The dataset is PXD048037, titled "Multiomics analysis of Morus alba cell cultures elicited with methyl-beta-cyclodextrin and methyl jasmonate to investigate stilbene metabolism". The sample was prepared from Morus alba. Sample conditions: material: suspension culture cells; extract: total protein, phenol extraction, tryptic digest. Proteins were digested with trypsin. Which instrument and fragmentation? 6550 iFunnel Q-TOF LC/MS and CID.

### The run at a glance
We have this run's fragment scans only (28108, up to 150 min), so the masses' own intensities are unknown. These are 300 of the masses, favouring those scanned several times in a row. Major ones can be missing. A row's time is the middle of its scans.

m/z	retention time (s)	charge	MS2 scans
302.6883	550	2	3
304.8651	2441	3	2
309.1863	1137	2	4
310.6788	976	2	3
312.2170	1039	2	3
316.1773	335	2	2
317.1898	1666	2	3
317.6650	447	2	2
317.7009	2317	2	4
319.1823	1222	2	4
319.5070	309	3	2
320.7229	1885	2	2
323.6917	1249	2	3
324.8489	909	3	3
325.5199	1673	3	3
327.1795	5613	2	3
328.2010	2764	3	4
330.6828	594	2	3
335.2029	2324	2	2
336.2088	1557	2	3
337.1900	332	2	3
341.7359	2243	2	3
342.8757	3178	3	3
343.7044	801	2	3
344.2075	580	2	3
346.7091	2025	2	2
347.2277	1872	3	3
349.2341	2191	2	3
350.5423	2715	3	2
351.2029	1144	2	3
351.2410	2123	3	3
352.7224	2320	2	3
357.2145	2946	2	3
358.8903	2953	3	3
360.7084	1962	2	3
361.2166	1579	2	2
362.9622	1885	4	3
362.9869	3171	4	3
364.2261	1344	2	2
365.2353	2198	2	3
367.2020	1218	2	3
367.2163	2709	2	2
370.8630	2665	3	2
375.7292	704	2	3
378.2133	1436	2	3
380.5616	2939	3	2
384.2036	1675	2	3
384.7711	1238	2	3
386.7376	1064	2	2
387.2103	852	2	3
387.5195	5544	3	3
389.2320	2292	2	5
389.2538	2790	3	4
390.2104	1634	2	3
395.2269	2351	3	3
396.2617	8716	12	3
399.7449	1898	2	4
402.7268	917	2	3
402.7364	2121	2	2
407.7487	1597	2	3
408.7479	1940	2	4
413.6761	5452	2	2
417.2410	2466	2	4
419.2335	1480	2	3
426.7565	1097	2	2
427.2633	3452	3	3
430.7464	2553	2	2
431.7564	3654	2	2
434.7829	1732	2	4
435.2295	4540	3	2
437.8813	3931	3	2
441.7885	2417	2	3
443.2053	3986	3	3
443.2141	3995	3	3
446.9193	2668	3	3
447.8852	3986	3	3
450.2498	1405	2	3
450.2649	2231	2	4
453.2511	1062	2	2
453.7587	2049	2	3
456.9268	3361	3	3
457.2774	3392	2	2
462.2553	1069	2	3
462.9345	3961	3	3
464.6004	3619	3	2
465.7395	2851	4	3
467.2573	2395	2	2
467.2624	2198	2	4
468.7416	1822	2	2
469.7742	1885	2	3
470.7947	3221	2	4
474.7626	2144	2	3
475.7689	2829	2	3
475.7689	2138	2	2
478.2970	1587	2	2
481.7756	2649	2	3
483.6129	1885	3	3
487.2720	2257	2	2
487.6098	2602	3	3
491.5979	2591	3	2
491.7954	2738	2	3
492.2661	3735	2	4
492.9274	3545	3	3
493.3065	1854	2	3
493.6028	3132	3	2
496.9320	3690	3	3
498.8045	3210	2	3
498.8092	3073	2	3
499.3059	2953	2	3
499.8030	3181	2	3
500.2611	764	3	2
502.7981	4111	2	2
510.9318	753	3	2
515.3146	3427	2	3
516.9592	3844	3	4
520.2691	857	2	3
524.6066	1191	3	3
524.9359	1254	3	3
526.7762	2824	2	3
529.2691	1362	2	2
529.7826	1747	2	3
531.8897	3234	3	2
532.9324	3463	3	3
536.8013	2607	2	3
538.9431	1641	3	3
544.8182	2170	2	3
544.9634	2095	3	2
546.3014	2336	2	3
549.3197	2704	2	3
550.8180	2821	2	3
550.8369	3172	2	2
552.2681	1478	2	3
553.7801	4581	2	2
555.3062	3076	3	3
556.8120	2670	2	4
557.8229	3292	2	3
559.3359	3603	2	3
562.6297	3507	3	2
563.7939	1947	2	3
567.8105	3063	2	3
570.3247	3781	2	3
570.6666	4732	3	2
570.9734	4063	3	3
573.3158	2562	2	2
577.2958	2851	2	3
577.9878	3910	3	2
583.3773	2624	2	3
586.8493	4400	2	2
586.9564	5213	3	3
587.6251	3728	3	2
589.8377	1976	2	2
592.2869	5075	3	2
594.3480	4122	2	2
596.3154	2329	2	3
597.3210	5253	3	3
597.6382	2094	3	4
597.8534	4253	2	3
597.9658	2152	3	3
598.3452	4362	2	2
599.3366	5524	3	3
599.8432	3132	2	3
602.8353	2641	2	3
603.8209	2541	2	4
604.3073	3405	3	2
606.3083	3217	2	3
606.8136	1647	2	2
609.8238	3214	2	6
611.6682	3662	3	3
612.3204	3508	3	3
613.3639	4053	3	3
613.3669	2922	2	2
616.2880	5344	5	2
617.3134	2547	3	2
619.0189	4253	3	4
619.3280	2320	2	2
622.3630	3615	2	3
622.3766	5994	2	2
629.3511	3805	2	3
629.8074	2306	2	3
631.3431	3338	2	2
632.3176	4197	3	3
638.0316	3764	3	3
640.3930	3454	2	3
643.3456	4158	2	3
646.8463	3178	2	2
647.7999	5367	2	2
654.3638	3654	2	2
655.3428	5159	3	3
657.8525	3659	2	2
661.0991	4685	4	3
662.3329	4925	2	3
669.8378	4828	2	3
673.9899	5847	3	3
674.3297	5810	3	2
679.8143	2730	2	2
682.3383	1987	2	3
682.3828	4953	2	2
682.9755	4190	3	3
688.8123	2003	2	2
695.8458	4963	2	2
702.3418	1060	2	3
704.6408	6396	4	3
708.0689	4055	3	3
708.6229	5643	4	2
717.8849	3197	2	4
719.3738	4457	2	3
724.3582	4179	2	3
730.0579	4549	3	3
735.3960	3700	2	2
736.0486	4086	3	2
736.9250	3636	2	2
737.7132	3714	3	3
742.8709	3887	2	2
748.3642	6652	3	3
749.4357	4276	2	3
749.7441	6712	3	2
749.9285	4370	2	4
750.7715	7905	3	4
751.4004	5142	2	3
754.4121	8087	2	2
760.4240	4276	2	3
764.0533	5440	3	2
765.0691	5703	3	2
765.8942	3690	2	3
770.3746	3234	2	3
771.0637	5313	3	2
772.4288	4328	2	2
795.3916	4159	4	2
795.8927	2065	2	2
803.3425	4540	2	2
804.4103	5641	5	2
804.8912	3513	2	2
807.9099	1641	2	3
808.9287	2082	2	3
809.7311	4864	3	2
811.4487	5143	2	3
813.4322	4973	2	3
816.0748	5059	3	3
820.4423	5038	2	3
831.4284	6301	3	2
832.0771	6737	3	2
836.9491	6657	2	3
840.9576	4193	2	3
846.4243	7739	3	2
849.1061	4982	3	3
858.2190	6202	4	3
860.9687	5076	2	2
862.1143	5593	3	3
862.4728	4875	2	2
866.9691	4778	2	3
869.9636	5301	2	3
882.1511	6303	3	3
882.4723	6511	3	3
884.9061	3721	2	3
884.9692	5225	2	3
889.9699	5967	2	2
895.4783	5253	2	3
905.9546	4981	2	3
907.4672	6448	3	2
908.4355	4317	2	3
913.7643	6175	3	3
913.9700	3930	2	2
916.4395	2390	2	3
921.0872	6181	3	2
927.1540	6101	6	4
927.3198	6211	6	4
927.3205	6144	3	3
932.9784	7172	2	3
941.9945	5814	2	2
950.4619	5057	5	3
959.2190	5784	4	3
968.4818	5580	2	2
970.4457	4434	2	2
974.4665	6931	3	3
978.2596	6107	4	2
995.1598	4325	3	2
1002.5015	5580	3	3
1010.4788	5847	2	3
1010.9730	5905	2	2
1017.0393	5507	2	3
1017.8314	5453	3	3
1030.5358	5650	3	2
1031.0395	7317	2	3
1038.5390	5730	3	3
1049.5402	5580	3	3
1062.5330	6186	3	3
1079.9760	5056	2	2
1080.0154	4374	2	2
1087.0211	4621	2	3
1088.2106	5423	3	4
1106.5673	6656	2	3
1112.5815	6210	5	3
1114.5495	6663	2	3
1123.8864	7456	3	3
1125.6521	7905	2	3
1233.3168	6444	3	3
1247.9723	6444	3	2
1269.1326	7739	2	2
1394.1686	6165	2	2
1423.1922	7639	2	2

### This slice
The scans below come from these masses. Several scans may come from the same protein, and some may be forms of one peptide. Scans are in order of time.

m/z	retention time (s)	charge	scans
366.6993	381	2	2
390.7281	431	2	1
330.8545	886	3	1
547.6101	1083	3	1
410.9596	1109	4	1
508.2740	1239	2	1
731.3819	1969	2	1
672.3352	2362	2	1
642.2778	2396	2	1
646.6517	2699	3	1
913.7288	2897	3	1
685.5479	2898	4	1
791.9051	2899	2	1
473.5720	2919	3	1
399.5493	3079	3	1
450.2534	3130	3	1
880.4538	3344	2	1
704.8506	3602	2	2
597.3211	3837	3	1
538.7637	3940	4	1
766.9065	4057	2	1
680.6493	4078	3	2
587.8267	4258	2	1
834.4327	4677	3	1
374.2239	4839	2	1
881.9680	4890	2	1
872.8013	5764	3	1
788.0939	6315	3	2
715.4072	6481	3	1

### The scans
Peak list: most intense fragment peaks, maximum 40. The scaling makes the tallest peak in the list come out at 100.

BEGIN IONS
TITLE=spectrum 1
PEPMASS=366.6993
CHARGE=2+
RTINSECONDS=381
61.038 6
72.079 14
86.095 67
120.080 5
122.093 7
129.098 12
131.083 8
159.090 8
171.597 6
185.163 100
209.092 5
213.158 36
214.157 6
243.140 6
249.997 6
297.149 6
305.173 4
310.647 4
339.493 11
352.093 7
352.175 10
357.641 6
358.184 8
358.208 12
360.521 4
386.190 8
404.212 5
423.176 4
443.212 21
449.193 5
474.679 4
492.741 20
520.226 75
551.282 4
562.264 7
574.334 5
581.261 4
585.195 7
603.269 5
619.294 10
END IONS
Labelled peaks:
449.193	y4
520.226	y5 +A
619.294	y6 +V
213.158	b2 +LV
185.163	a2
358.184	parent-NH3^2+
72.079	imm. V
86.095	imm. L/I
ID: LVAC(+57.02)GGR
Confidence: 0.75
Source protein: 14-3-3 protein 4 (L484_008661, W9RXJ7, Morus notabilis), if the peptide is right

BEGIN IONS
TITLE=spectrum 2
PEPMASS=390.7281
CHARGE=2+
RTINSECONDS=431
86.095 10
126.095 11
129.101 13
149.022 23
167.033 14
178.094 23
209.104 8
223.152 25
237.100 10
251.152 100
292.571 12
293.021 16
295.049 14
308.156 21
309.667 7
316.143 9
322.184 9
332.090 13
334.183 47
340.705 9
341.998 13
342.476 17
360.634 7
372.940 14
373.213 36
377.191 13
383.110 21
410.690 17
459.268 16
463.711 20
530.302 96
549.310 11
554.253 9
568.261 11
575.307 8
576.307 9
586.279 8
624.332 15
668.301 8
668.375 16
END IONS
Labelled peaks:
459.268	y4
530.302	y5 +A
334.183	y6^2+ +H
251.152	b2 +LH
322.184	b3 +A
549.310	b5 +QV
223.152	a2
209.104	internal-HA
86.095	imm. L/I
ID: LHAQVGR
Confidence: 0.90
Source protein: chorismate mutase (L484_020959, W9QTD0, Morus notabilis)

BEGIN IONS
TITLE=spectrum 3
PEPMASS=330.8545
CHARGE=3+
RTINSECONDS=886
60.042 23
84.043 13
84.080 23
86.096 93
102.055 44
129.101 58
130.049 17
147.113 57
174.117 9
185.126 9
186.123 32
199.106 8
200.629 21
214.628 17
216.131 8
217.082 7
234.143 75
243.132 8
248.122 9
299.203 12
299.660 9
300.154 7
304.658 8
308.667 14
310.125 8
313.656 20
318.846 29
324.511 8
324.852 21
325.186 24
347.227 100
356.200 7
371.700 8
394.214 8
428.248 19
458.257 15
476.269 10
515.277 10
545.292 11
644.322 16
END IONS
Labelled peaks:
147.113	y1 +K
234.143	y2 +S
347.227	y3 +L
174.117	y3^2+
476.269	y4 +E
186.123	b2 +GK
299.203	b3 +I
428.248	b4 +E
214.628	b4^2+
515.277	b5 +S
644.322	b6 +E
129.101	y1-H2O
216.131	y2-H2O
458.257	y4-H2O
545.292	y5-H2O
394.214	y7-H2O^2+
313.656	b6-H2O^2+
324.852	parent-H2O^3+
217.082	internal-ES
243.132	internal-IE
84.043	imm. E-H2O
84.080	imm. K-NH3
86.096	imm. L/I
102.055	imm. E
325.186	parent-H2O^3+ M+1
ID: GKIESELSK
Confidence: 0.99
Source protein: 14-3-3 protein 4 (L484_008661, W9RXJ7, Morus notabilis)

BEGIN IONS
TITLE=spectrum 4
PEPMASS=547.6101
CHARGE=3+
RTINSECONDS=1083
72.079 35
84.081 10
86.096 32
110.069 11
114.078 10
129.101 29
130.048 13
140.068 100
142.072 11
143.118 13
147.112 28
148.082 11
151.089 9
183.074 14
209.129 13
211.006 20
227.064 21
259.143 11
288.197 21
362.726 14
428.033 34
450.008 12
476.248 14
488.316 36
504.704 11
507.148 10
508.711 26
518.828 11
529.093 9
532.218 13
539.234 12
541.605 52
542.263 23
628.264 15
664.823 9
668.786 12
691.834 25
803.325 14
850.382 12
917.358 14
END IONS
Labelled peaks:
488.316	y4
362.726	y6^2+ +HV
917.358	b8
476.248	y8-NH3^2+
668.786	b12-NH3^2+
541.605	parent-H2O^3+
72.079	imm. V
86.096	imm. L/I
110.069	imm. H
ID: EESRGNEDHVTVIR
Confidence: 0.60
Source protein: a variant or close relative of 14-3-3 protein 4 (L484_008661, W9RXJ7, Morus notabilis), if the peptide is right

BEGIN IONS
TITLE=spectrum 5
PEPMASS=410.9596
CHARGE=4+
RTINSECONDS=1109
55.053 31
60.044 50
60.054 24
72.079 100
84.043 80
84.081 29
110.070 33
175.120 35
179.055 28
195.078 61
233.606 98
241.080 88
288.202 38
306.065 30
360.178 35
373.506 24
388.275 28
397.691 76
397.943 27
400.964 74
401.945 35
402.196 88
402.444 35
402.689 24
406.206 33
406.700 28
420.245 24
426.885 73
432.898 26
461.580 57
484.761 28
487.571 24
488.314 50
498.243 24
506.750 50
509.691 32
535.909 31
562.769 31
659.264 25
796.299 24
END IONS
Labelled peaks:
175.120	y1 +R
288.202	y2 +I
488.314	y4 +TV
420.245	y7^2+ +DHV
484.761	y8^2+ +E
461.580	y12^3+
241.080	b2-H2O
406.700	parent-NH3^4+
60.044	imm. S
72.079	imm. V
84.043	imm. E-H2O
110.070	imm. H
ID: EESRGNEDHVTVIR
Confidence: 0.90
Source protein: a variant or close relative of 14-3-3 protein 4 (L484_008661, W9RXJ7, Morus notabilis)

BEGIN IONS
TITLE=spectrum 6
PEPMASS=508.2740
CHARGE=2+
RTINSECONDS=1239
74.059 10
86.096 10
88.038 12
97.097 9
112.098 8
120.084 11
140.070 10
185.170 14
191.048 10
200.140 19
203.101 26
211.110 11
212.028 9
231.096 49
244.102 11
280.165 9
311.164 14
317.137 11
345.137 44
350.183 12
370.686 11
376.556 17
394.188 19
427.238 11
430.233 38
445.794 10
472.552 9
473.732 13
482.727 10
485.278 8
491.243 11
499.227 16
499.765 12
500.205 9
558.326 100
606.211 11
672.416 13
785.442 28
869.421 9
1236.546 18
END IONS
Labelled peaks:
558.326	y5
785.442	y7 +NI
231.096	b2 +TE
345.137	b3 +N
869.421	b8
74.059	a1
203.101	a2
317.137	a3
499.765	parent-NH3^2+
86.096	imm. L/I
ID: TENIPSQVK
Confidence: 0.90
Source protein: 14-3-3 protein 4 (L484_008661, W9RXJ7, Morus notabilis)

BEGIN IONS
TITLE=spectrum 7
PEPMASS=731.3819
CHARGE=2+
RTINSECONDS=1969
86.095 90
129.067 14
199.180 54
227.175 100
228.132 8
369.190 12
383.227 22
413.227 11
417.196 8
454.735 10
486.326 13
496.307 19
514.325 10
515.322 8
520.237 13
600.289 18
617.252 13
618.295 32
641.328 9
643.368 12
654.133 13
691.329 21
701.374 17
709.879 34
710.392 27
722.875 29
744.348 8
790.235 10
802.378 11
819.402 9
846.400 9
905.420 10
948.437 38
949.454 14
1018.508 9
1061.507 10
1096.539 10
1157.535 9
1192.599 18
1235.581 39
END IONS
Labelled peaks:
520.237	y4
691.329	y5 +K(+43.01)
819.402	y6 +Q
948.437	y7 +E
1061.507	y8 +I
1235.581	y10 +SS
618.295	y10^2+
227.175	b2 +II
514.325	b5 +SSI
643.368	b6 +E
802.378	y6-NH3
383.227	b4-H2O
496.307	b5-H2O
199.180	a2
486.326	a5
722.875	parent-NH3^2+
417.196	internal-SSIE
86.095	imm. L/I
ID: IISSIEQK(+43.01)EESR
Confidence: 0.90
Source protein: 14-3-3 protein 4 (L484_008661, W9RXJ7, Morus notabilis)

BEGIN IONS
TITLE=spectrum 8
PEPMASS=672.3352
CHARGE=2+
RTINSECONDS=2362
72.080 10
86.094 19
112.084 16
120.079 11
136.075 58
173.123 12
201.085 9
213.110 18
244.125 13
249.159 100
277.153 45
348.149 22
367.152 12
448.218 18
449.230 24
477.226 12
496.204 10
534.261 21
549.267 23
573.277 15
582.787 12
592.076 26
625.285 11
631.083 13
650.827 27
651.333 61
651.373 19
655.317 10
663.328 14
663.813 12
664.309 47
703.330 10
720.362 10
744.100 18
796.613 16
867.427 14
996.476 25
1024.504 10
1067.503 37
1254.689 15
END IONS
Labelled peaks:
448.218	y4
549.267	y5 +T
720.362	y6 +K(+43.01)
867.427	y7 +F
996.476	y8 +E
1067.503	y9 +A
534.261	y9^2+
277.153	b2 +YL
477.226	b4 +AE
703.330	y6-NH3
249.159	a2
663.328	parent-H2O^2+
663.813	parent-NH3^2+
201.085	internal-AE
86.094	imm. L/I
120.079	imm. F
136.075	imm. Y
ID: YLAEFK(+43.01)TGSER
Confidence: 0.90
Source protein: 14-3-3 protein 4 (L484_008661, W9RXJ7, Morus notabilis)

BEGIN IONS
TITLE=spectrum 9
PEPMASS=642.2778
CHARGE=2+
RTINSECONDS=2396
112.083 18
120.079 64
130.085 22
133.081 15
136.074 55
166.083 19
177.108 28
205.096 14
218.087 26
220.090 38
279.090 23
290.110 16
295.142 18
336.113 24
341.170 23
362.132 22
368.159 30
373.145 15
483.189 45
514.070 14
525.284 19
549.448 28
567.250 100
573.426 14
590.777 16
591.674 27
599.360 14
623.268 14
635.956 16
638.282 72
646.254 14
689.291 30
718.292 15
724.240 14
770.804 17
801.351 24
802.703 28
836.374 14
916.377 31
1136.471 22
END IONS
Labelled peaks:
567.250	y5
638.282	y6 +A
801.351	y7 +Y
916.377	y8 +D
1136.471	y10 +GY
205.096	b2 +FG
368.159	b3 +Y
483.189	b4 +D
646.254	b5 +Y
120.079	imm. F
136.074	imm. Y
ID: FGYDYAGGYDR
Confidence: 0.90
Source protein: C2H2-type domain-containing protein (L484_022506, W9QUS4, Morus notabilis)

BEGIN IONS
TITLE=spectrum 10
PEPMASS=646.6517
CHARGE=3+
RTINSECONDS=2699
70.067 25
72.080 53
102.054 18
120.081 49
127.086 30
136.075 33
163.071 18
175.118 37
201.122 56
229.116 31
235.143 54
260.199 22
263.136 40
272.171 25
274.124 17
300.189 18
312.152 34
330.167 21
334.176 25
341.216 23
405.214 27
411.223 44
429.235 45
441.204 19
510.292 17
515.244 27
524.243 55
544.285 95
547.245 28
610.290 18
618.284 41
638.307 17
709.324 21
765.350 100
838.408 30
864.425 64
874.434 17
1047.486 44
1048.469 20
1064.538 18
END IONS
Labelled peaks:
175.118	y1 +R
544.285	y5
1047.486	y10
524.243	y10^2+
838.408	y16^2+
263.136	b2 +VY
334.176	b3 +A
405.214	b4 +A
515.244	y10-H2O^2+
709.324	y13-NH3^2+
874.434	b8-NH3
235.143	a2
70.067	imm. P
72.080	imm. V
102.054	imm. E
120.081	imm. F
136.075	imm. Y
ID: VYAAVSEK(+43.01)PGDSFPNASR
Confidence: 0.40
Source protein: Elongation factor 1-beta 1 (L484_022530, W9R533, Morus notabilis), if the peptide is right

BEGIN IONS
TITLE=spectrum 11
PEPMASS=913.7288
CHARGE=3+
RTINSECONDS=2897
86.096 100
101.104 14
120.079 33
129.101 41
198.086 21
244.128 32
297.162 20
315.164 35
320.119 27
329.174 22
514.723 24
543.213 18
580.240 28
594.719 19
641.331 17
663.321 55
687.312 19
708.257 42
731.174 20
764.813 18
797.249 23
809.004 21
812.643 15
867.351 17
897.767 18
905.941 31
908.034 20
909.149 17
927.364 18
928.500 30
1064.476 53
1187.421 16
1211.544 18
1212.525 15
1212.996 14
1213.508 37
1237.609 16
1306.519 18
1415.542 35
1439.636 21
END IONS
Labelled peaks:
1064.476	y9
1211.544	y10 +F
1439.636	y12 +DL
1212.996	y21^2+
809.004	y21^3+
244.128	b2 +KD
315.164	b3 +A
1187.421	b11
1415.542	b13 +ID
708.257	b13^2+
764.813	b14^2+ +L
129.101	y1-H2O
908.034	parent-NH3^3+
86.096	imm. L/I
120.079	imm. F
1213.508	y21^2+ M+1
ID: KDAPAEDDDDDIDLFGDETEEEKK
Confidence: 0.90
Source protein: Elongation factor 1-beta 1 (L484_022530, W9R533, Morus notabilis)

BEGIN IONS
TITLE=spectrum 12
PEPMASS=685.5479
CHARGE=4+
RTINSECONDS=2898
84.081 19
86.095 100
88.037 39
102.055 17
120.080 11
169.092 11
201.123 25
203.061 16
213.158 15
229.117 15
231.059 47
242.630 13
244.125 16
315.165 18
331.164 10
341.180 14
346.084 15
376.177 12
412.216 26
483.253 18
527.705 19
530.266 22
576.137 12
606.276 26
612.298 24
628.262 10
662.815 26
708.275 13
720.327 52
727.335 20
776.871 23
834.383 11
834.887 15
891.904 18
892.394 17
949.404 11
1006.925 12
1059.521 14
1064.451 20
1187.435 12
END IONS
Same neutral mass as scan 11, at another charge and at about the same time. Shared peaks include scan 11's b2, b3 and b11.
Labelled peaks:
606.276	y10^2+
662.815	y11^2+ +L
720.327	y12^2+ +D
776.871	y13^2+ +I
834.383	y14^2+ +D
891.904	y15^2+ +D
949.404	y16^2+ +D
1006.925	y17^2+ +D
1064.451	y18^2+ +D
244.125	b2 +KD
315.165	b3 +A
412.216	b4 +P
483.253	b5 +A
612.298	b6 +E
727.335	b7 +D
1187.435	b11
708.275	b13^2+ +ID
527.705	b10-H2O^2+
201.123	internal-DI-CO
229.117	internal-DI
231.059	internal-DD
84.081	imm. K-NH3
86.095	imm. L/I
102.055	imm. E
120.080	imm. F
834.887	y14^2+ M+1
ID: KDAPAEDDDDDIDLFGDETEEEKK
Confidence: 0.99
Source protein: Elongation factor 1-beta 1 (L484_022530, W9R533, Morus notabilis)

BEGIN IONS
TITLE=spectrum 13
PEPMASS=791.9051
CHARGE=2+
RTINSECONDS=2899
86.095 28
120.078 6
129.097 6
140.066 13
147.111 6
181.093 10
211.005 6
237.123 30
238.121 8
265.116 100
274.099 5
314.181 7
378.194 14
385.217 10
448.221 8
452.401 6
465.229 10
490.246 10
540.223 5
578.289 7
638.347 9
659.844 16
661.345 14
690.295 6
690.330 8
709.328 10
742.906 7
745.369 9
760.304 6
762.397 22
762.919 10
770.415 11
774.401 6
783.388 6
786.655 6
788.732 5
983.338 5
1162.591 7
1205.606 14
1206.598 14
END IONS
Labelled peaks:
147.111	y1 +K
490.246	y4 +DDI
661.345	y5 +K(+43.01)
762.397	y6 +T
1205.606	y11
659.844	y12^2+ +I
265.116	b2 +TY
378.194	b3 +I
465.229	b4 +S
745.369	y6-NH3
690.295	b7-H2O
237.123	a2
783.388	parent-NH3^2+
86.095	imm. L/I
ID: TYISGDALTK(+43.01)DDIK
Confidence: 0.90
Source protein: Elongation factor 1-beta 1 (L484_022530, W9R533, Morus notabilis)

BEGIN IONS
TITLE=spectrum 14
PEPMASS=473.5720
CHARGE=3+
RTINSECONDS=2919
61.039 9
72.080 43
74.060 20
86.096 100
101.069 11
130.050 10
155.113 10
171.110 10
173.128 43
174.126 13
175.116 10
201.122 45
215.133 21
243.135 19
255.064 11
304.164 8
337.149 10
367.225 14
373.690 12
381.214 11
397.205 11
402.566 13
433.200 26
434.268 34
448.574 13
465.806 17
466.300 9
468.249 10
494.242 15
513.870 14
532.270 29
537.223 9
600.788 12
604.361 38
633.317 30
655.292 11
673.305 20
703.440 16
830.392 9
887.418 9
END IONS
Labelled peaks:
175.116	y1 +R
304.164	y2 +E
433.200	y3 +E
532.270	y4 +V
633.317	y5 +T
201.122	b2 +TV
673.305	b6
887.418	b8 +LT
494.242	y8-NH3^2+
600.788	y10-H2O^2+
397.205	b4-H2O
655.292	b6-H2O
74.060	a1
173.128	a2
72.080	imm. V
86.096	imm. L/I
ID: TVDVEELTVEER
Confidence: 0.99
Source protein: 14-3-3 protein 4 (L484_008661, W9RXJ7, Morus notabilis)

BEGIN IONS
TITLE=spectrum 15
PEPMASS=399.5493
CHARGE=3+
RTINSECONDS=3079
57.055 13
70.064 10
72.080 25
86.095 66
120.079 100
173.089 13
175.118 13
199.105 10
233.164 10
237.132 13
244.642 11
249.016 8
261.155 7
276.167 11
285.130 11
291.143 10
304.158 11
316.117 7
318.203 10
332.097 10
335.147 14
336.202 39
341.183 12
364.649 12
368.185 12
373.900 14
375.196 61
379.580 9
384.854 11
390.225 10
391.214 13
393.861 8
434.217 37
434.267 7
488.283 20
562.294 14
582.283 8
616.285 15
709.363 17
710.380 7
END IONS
Labelled peaks:
175.118	y1 +R
304.158	y2 +E
375.196	y3 +A
488.283	y4 +L
244.642	y4^2+
237.132	b2 +VH
336.202	b3 +V
562.294	b5 +PE
709.363	b6 +F
70.064	imm. P
72.080	imm. V
86.095	imm. L/I
120.079	imm. F
ID: VHVPEFLAER
Confidence: 0.90
Source protein: aspartate--tRNA ligase (L484_014913, W9R9R3, Morus notabilis)

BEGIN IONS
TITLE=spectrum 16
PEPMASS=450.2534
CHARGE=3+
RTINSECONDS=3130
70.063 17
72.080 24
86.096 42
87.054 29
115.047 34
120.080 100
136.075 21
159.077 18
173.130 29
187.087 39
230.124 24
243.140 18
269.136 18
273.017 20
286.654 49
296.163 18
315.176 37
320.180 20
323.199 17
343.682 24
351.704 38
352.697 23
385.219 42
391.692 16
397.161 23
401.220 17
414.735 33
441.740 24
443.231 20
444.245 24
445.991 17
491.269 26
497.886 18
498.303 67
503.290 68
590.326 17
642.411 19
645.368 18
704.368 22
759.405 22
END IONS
Labelled peaks:
503.290	y5
590.326	y6 +S
704.368	y8 +GG
385.219	b3 +RLD
498.303	b4 +L
645.368	b5 +F
351.704	b6^2+ +G
759.405	b7 +G
315.176	y7-H2O^2+
343.682	y8-H2O^2+
443.231	b9-H2O^2+
444.245	parent-H2O^3+
159.077	internal-SA
86.096	imm. L/I
120.080	imm. F
ID: RLDLFGGSGSAIR
Confidence: 0.90
Source protein: VQ domain-containing protein (L484_021565, W9RSU9, Morus notabilis)

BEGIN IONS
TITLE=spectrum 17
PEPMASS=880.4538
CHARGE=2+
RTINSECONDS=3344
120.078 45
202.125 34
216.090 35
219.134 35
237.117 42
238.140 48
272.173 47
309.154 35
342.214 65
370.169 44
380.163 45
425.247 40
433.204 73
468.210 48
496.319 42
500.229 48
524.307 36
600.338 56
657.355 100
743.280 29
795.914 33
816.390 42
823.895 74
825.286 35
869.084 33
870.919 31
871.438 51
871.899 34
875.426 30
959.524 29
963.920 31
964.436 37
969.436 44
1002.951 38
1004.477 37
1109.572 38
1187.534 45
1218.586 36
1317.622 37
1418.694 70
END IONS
Labelled peaks:
433.204	y3 +EER
1004.477	y8
1218.586	y10 +DV
1418.694	y12 +TV
342.214	b3 +VAK(+43.01)
657.355	b6 +TVD
425.247	b4-H2O
1109.572	b10-H2O
ID: VAK(+43.01)TVDVEELTVEER
Confidence: 0.40
Source protein: 14-3-3 protein 4 (L484_008661, W9RXJ7, Morus notabilis), if the peptide is right

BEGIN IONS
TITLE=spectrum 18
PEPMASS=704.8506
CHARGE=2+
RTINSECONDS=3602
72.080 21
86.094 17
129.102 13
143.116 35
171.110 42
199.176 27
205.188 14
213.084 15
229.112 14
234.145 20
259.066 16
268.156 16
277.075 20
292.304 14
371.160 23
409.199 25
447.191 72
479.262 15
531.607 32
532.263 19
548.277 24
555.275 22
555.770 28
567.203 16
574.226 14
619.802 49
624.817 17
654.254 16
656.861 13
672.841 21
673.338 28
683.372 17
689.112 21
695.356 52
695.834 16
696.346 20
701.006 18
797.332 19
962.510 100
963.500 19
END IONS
Labelled peaks:
234.145	y2 +SK
548.277	y5 +WGA
695.356	y6 +F
962.510	y9 +PGL
555.275	y10^2+ +M(+15.99)
619.802	y11^2+ +E
171.110	b2 +AV
447.191	b4 +EM(+15.99)
129.102	y1-H2O
143.116	a2
695.834	parent-H2O^2+
696.346	parent-NH3^2+
72.080	imm. V
86.094	imm. L/I
ID: AVEM(+15.99)PGLFWGASK
Confidence: 0.99
Source protein: Elongation factor 1-beta 1 (L484_022530, W9R533, Morus notabilis)

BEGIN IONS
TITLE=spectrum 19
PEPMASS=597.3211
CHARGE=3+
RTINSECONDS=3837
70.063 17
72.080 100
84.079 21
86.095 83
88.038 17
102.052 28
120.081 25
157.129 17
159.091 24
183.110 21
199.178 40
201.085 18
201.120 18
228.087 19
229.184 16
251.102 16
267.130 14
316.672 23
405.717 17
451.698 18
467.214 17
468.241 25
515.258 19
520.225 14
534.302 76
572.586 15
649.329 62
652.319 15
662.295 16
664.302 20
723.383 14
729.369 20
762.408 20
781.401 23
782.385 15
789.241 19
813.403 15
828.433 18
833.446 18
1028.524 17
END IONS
Labelled peaks:
534.302	y4
649.329	y5 +D
762.408	y6 +L
833.446	y7 +A
729.369	b7
828.433	b8 +V
1028.524	b10 +EA
468.241	b4-H2O
405.717	b8-H2O^2+
201.085	internal-EA
70.063	imm. P
72.080	imm. V
84.079	imm. K-NH3
86.095	imm. L/I
88.038	imm. D
ID: EKIDTAAVEALDPYVR
Confidence: 0.90
Source protein: C2H2-type domain-containing protein (L484_022506, W9QUS4, Morus notabilis)

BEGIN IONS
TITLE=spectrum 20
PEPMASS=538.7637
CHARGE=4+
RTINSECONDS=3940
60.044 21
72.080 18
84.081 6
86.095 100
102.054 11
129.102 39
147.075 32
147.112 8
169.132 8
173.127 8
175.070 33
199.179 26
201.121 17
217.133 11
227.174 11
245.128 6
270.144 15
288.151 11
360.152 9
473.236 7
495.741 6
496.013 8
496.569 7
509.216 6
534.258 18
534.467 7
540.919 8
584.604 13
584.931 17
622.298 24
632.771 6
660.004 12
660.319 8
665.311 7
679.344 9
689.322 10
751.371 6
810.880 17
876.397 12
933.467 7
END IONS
Labelled peaks:
147.112	y1 +K
751.371	y6
632.771	y10^2+
810.880	y13^2+ +DIK
540.919	y13^3+
876.397	y14^2+ +M
584.604	y14^3+
622.298	y15^3+ +L
660.004	y16^3+ +I
175.070	b2 +SS
288.151	b3 +I
129.102	y1-H2O
270.144	b3-H2O
60.044	a1
147.075	a2
534.258	parent-H2O^4+
173.127	internal-SI-CO
199.179	internal-IL-CO
201.121	internal-SI
227.174	internal-IL
84.081	imm. K-NH3
86.095	imm. L/I
102.054	imm. E
ID: SSILMDIKPWDDETDMKK
Confidence: 0.90
Source protein: Elongation factor 1-beta 1 (L484_022530, W9R533, Morus notabilis)

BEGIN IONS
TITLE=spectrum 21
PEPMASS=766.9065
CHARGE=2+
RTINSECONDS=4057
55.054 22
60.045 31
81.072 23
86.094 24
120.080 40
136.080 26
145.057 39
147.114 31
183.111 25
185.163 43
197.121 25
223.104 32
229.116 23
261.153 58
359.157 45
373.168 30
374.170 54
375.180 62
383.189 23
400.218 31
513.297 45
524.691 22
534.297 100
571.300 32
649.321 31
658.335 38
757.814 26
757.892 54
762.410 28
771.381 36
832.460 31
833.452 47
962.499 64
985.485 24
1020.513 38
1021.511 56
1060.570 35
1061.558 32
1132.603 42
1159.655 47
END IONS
Against scan 19, this peptide measures about 257.14 Da lighter. The peaks in common include that scan's y4, y5, y6 and y7. Moved by the same mass: that scan's b8 to 571.300 (b6 here), b10 to 771.381 (b8 here).
Labelled peaks:
534.297	y4
649.321	y5 +D
762.410	y6 +L
833.452	y7 +A
962.499	y8 +E
1061.558	y9 +V
1132.603	y10 +A
229.116	b2 +ID
571.300	b6
771.381	b8 +EA
383.189	b4-H2O
757.892	parent-H2O^2+
86.094	imm. L/I
ID: IDTAAVEALDPYVR
Confidence: 0.99
Source protein: C2H2-type domain-containing protein (L484_022506, W9QUS4, Morus notabilis)

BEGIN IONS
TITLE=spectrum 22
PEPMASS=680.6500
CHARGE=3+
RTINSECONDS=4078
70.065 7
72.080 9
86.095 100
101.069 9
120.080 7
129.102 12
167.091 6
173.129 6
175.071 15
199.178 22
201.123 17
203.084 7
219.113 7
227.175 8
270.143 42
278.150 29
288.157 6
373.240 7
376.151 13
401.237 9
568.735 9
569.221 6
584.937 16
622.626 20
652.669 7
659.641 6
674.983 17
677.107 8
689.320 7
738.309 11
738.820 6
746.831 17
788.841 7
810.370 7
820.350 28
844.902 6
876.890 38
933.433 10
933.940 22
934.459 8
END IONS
Against scan 20, the neutral mass is about 112.10 Da lighter. Recurring here: scan 20's b2 and b3. Shifted by that mass, divided by the ion's charge: that scan's y14^2+ to 820.350 (y13^2+ here), y16^3+ to 622.626 (y15^3+ here).
Labelled peaks:
278.150	y2 +MK
568.735	y9^2+
689.320	y11^2+ +IK
746.831	y12^2+ +D
820.350	y13^2+ +M(+15.99)
876.890	y14^2+ +L
933.433	y15^2+ +I
622.626	y15^3+
175.071	b2 +SS
288.157	b3 +I
401.237	b4 +L
129.102	y1-H2O
376.151	y3-NH3
270.143	b3-H2O
173.129	internal-SI-CO
199.178	internal-IL-CO
201.123	internal-SI
227.175	internal-IL
70.065	imm. P
86.095	imm. L/I
933.940	y15^2+ M+1
ID: SSILM(+15.99)DIKPWDDETDMK
Confidence: 0.99
Source protein: Elongation factor 1-beta 1 (L484_022530, W9R533, Morus notabilis)

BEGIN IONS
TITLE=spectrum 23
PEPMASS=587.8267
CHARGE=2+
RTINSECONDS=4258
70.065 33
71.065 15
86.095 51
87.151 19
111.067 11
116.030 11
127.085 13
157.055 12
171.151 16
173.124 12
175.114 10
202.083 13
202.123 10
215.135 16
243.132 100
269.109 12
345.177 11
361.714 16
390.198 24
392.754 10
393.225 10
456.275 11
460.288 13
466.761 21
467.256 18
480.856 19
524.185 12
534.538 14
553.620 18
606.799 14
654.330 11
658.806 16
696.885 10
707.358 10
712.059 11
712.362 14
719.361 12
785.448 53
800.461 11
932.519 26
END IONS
Labelled peaks:
460.288	y4
785.448	y7 +PDI
393.225	y7^2+
932.519	y8 +F
466.761	y8^2+
243.132	b2 +IE
390.198	b3 +F
215.135	a2
70.065	imm. P
86.095	imm. L/I
ID: IEFPDISVVR
Confidence: 0.90
Source protein: C2 domain-containing protein (L484_001485, W9R3I4, Morus notabilis)

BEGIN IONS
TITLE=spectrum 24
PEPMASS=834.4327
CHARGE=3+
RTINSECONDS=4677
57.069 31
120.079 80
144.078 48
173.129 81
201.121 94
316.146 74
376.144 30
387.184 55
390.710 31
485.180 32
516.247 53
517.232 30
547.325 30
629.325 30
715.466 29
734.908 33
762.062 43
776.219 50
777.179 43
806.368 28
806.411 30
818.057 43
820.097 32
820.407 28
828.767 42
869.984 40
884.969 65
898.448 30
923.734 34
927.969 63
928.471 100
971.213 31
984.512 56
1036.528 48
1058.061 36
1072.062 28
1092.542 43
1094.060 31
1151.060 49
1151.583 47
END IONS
Labelled peaks:
927.969	y17^2+
984.512	y18^2+ +L
1058.061	y19^2+ +F
1151.060	y21^2+ +DA
201.121	b2 +SL
316.146	b3 +D
387.184	b4 +A
516.247	b5-H2O
629.325	b6-H2O
173.129	a2
120.079	imm. F
928.471	y17^2+ M+1
ID: SLDAFLSGKTYISGDALTKDDIK(+43.01)
Confidence: 0.25
Alternatives: SLDAFLSGK(+43.01)TYISGDALTKDDIK (0.10)
Source protein: Elongation factor 1-beta 1 (L484_022530, W9R533, Morus notabilis), if the peptide is right

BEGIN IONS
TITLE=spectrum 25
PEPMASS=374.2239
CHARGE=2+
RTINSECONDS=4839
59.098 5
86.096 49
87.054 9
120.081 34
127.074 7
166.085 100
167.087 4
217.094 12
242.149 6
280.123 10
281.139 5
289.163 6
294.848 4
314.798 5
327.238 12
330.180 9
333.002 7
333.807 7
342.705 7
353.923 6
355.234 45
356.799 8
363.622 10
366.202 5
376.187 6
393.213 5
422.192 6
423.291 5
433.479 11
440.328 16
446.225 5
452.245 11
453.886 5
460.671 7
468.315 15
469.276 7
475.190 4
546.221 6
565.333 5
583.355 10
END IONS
Labelled peaks:
166.085	y1 +F
393.213	y3 +LN
355.234	b4
468.315	b5 +L
376.187	y3-NH3
565.333	b6-NH3
327.238	a4
242.149	internal-GLA
86.096	imm. L/I
120.081	imm. F
167.087	y1 M+1
ID: LGLALNF
Confidence: 0.65
Source protein: 14-3-3 protein 4 (L484_008661, W9RXJ7, Morus notabilis), if the peptide is right

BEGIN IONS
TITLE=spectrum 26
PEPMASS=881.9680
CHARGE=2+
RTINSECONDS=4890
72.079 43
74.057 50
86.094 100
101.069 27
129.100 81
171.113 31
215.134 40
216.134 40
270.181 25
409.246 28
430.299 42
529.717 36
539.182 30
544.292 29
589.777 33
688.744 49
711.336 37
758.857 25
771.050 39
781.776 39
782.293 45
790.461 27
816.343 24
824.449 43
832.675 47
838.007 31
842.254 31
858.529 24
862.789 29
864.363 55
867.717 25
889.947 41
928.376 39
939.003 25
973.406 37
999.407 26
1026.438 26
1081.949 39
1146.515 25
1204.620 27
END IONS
Labelled peaks:
430.299	y4
1204.620	y11
216.134	b2 +SK
86.094	imm. L/I
ID: SKIETELSNICDGILK
Confidence: 0.50
Source protein: a variant or close relative of 14-3-3 protein 4 (L484_008661, W9RXJ7, Morus notabilis), if the peptide is right

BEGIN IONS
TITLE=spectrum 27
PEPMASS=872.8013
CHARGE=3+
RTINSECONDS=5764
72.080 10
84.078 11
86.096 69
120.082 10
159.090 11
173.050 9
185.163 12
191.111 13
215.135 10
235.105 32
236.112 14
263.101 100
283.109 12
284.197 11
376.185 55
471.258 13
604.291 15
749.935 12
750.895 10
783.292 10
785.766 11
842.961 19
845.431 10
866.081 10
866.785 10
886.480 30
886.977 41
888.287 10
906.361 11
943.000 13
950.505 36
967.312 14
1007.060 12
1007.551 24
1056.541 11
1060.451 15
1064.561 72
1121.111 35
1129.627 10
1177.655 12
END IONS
Labelled peaks:
842.961	y17^2+
886.480	y18^2+ +S
950.505	y19^2+ +Q
1007.060	y20^2+ +L
1064.561	y21^2+ +D
1121.111	y22^2+ +L
1177.655	y23^2+ +L
263.101	b2 +DF
376.185	b3 +L
604.291	b5 +LD
845.431	b7 +LQ
471.258	b4-H2O
235.105	a2
866.785	parent-H2O^3+
86.096	imm. L/I
120.082	imm. F
886.977	y18^2+ M+1
ID: DFLLDLQSGTLDLGPGLNALSSNKK
Confidence: 0.90
Source protein: C2H2-type domain-containing protein (L484_022506, W9QUS4, Morus notabilis)

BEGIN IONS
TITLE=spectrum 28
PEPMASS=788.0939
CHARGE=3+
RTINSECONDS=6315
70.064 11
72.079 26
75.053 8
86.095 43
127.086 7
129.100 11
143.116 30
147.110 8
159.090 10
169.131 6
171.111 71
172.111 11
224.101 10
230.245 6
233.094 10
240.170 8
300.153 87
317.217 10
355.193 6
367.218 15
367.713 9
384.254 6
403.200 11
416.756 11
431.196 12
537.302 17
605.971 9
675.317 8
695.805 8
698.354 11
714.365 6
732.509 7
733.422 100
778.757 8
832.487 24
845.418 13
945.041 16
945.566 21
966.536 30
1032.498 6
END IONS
Labelled peaks:
147.110	y1 +K
317.217	y3 +GI
537.302	y5 +GY
733.422	y7 +PV
367.218	y7^2+
832.487	y8 +V
416.756	y8^2+
945.566	y9 +L
966.536	y18^2+
171.111	b2 +AV
300.153	b3 +E
431.196	b4 +M
698.354	b7 +PGL
845.418	b8 +F
143.116	a2
403.200	a4
70.064	imm. P
72.079	imm. V
86.095	imm. L/I
159.090	imm. W
ID: AVEMPGLFWGASK(+43.01)LVPVGYGIK
Confidence: 0.90
Source protein: Elongation factor 1-beta 1 (L484_022530, W9R533, Morus notabilis)

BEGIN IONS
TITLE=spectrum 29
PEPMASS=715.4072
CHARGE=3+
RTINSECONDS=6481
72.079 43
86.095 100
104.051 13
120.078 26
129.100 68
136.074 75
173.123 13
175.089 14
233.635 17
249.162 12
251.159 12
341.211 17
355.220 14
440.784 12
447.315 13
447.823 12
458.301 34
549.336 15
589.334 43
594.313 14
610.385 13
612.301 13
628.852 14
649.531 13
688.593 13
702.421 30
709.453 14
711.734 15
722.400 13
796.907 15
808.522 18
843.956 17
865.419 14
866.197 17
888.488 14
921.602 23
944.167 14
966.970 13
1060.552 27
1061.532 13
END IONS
Labelled peaks:
458.301	y4
589.334	y5 +M
702.421	y6 +I
888.488	y7 +W
1060.552	y9 +GD
612.301	y10^2+ +Y
709.453	b7
808.522	b8 +V
921.602	b9 +L
628.852	b12^2+ +YGD
843.956	b15^2+ +WIM
129.100	y1-H2O
72.079	imm. V
86.095	imm. L/I
104.051	imm. M
136.074	imm. Y
ID: IKPSLVAVLYGDWIMPLTK
Confidence: 0.90
Source protein: chorismate mutase (L484_020959, W9QTD0, Morus notabilis)

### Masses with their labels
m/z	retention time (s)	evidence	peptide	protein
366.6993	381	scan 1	LVAC(+57.02)GGR (uncertain)	14-3-3 protein 4 (W9RXJ7), if the peptide is right
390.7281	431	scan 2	LHAQVGR	chorismate mutase (W9QTD0)
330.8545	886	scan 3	GKIESELSK	14-3-3 protein 4 (W9RXJ7)
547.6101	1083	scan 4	EESRGNEDHVTVIR (uncertain)	a variant or close relative of 14-3-3 protein 4 (W9RXJ7), if the peptide is right
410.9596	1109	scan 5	EESRGNEDHVTVIR	a variant or close relative of 14-3-3 protein 4 (W9RXJ7)
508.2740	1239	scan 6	TENIPSQVK	14-3-3 protein 4 (W9RXJ7)
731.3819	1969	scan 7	IISSIEQK(+43.01)EESR	14-3-3 protein 4 (W9RXJ7)
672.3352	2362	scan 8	YLAEFK(+43.01)TGSER	14-3-3 protein 4 (W9RXJ7)
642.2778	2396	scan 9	FGYDYAGGYDR	C2H2-type domain-containing protein (W9QUS4)
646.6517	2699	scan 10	VYAAVSEK(+43.01)PGDSFPNASR (only a guess)	Elongation factor 1-beta 1 (W9R533), if the peptide is right
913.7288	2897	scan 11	KDAPAEDDDDDIDLFGDETEEEKK	Elongation factor 1-beta 1 (W9R533)
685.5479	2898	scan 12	KDAPAEDDDDDIDLFGDETEEEKK	Elongation factor 1-beta 1 (W9R533)
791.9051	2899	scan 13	TYISGDALTK(+43.01)DDIK	Elongation factor 1-beta 1 (W9R533)
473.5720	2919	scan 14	TVDVEELTVEER	14-3-3 protein 4 (W9RXJ7)
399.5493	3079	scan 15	VHVPEFLAER	aspartate--tRNA ligase (W9R9R3)
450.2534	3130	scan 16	RLDLFGGSGSAIR	VQ domain-containing protein (W9RSU9)
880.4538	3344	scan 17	VAK(+43.01)TVDVEELTVEER (only a guess)	14-3-3 protein 4 (W9RXJ7), if the peptide is right
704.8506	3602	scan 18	AVEM(+15.99)PGLFWGASK	Elongation factor 1-beta 1 (W9R533)
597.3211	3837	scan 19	EKIDTAAVEALDPYVR	C2H2-type domain-containing protein (W9QUS4)
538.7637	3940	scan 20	SSILMDIKPWDDETDMKK	Elongation factor 1-beta 1 (W9R533)
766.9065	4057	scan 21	IDTAAVEALDPYVR	C2H2-type domain-containing protein (W9QUS4)
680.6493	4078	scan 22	SSILM(+15.99)DIKPWDDETDMK	Elongation factor 1-beta 1 (W9R533)
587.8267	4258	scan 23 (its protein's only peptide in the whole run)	IEFPDISVVR	C2 domain-containing protein (W9R3I4) (rests on one peptide)
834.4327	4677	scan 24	SLDAFLSGKTYISGDALTKDDIK(+43.01) (only a guess)	Elongation factor 1-beta 1 (W9R533), if the peptide is right
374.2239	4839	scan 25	LGLALNF (uncertain)	14-3-3 protein 4 (W9RXJ7), if the peptide is right
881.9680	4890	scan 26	SKIETELSNICDGILK (only a guess)	a variant or close relative of 14-3-3 protein 4 (W9RXJ7), if the peptide is right
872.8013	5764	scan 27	DFLLDLQSGTLDLGPGLNALSSNKK	C2H2-type domain-containing protein (W9QUS4)
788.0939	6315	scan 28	AVEMPGLFWGASK(+43.01)LVPVGYGIK	Elongation factor 1-beta 1 (W9R533)
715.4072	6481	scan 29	IKPSLVAVLYGDWIMPLTK	chorismate mutase (W9QTD0)

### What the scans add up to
- Scans 2 and 29: 2 peptides of chorismate mutase (L484_020959, W9QTD0, Morus notabilis). These scans cover residues 135-141 and 263-281 of its 293 residues.
- Scans 3, 5, 6, 7, 8 and 14: 6 peptides of 14-3-3 protein 4 (L484_008661, W9RXJ7, Morus notabilis) or of its close relatives. Scans 1, 4, 17, 25 and 26 may belong here too.
- Scans 9, 19, 21 and 27: 4 peptides of C2H2-type domain-containing protein (L484_022506, W9QUS4, Morus notabilis). These scans cover residues 145-155, 280-304 and 485-500 of its 746 residues.
- Scans 11, 12, 13, 18, 20, 22 and 28: 6 peptides of Elongation factor 1-beta 1 (L484_022530, W9R533, Morus notabilis). These scans cover residues 25-38, 90-113, 134-151 and 158-179 of its 222 residues. Scans 10 and 24 may belong here too.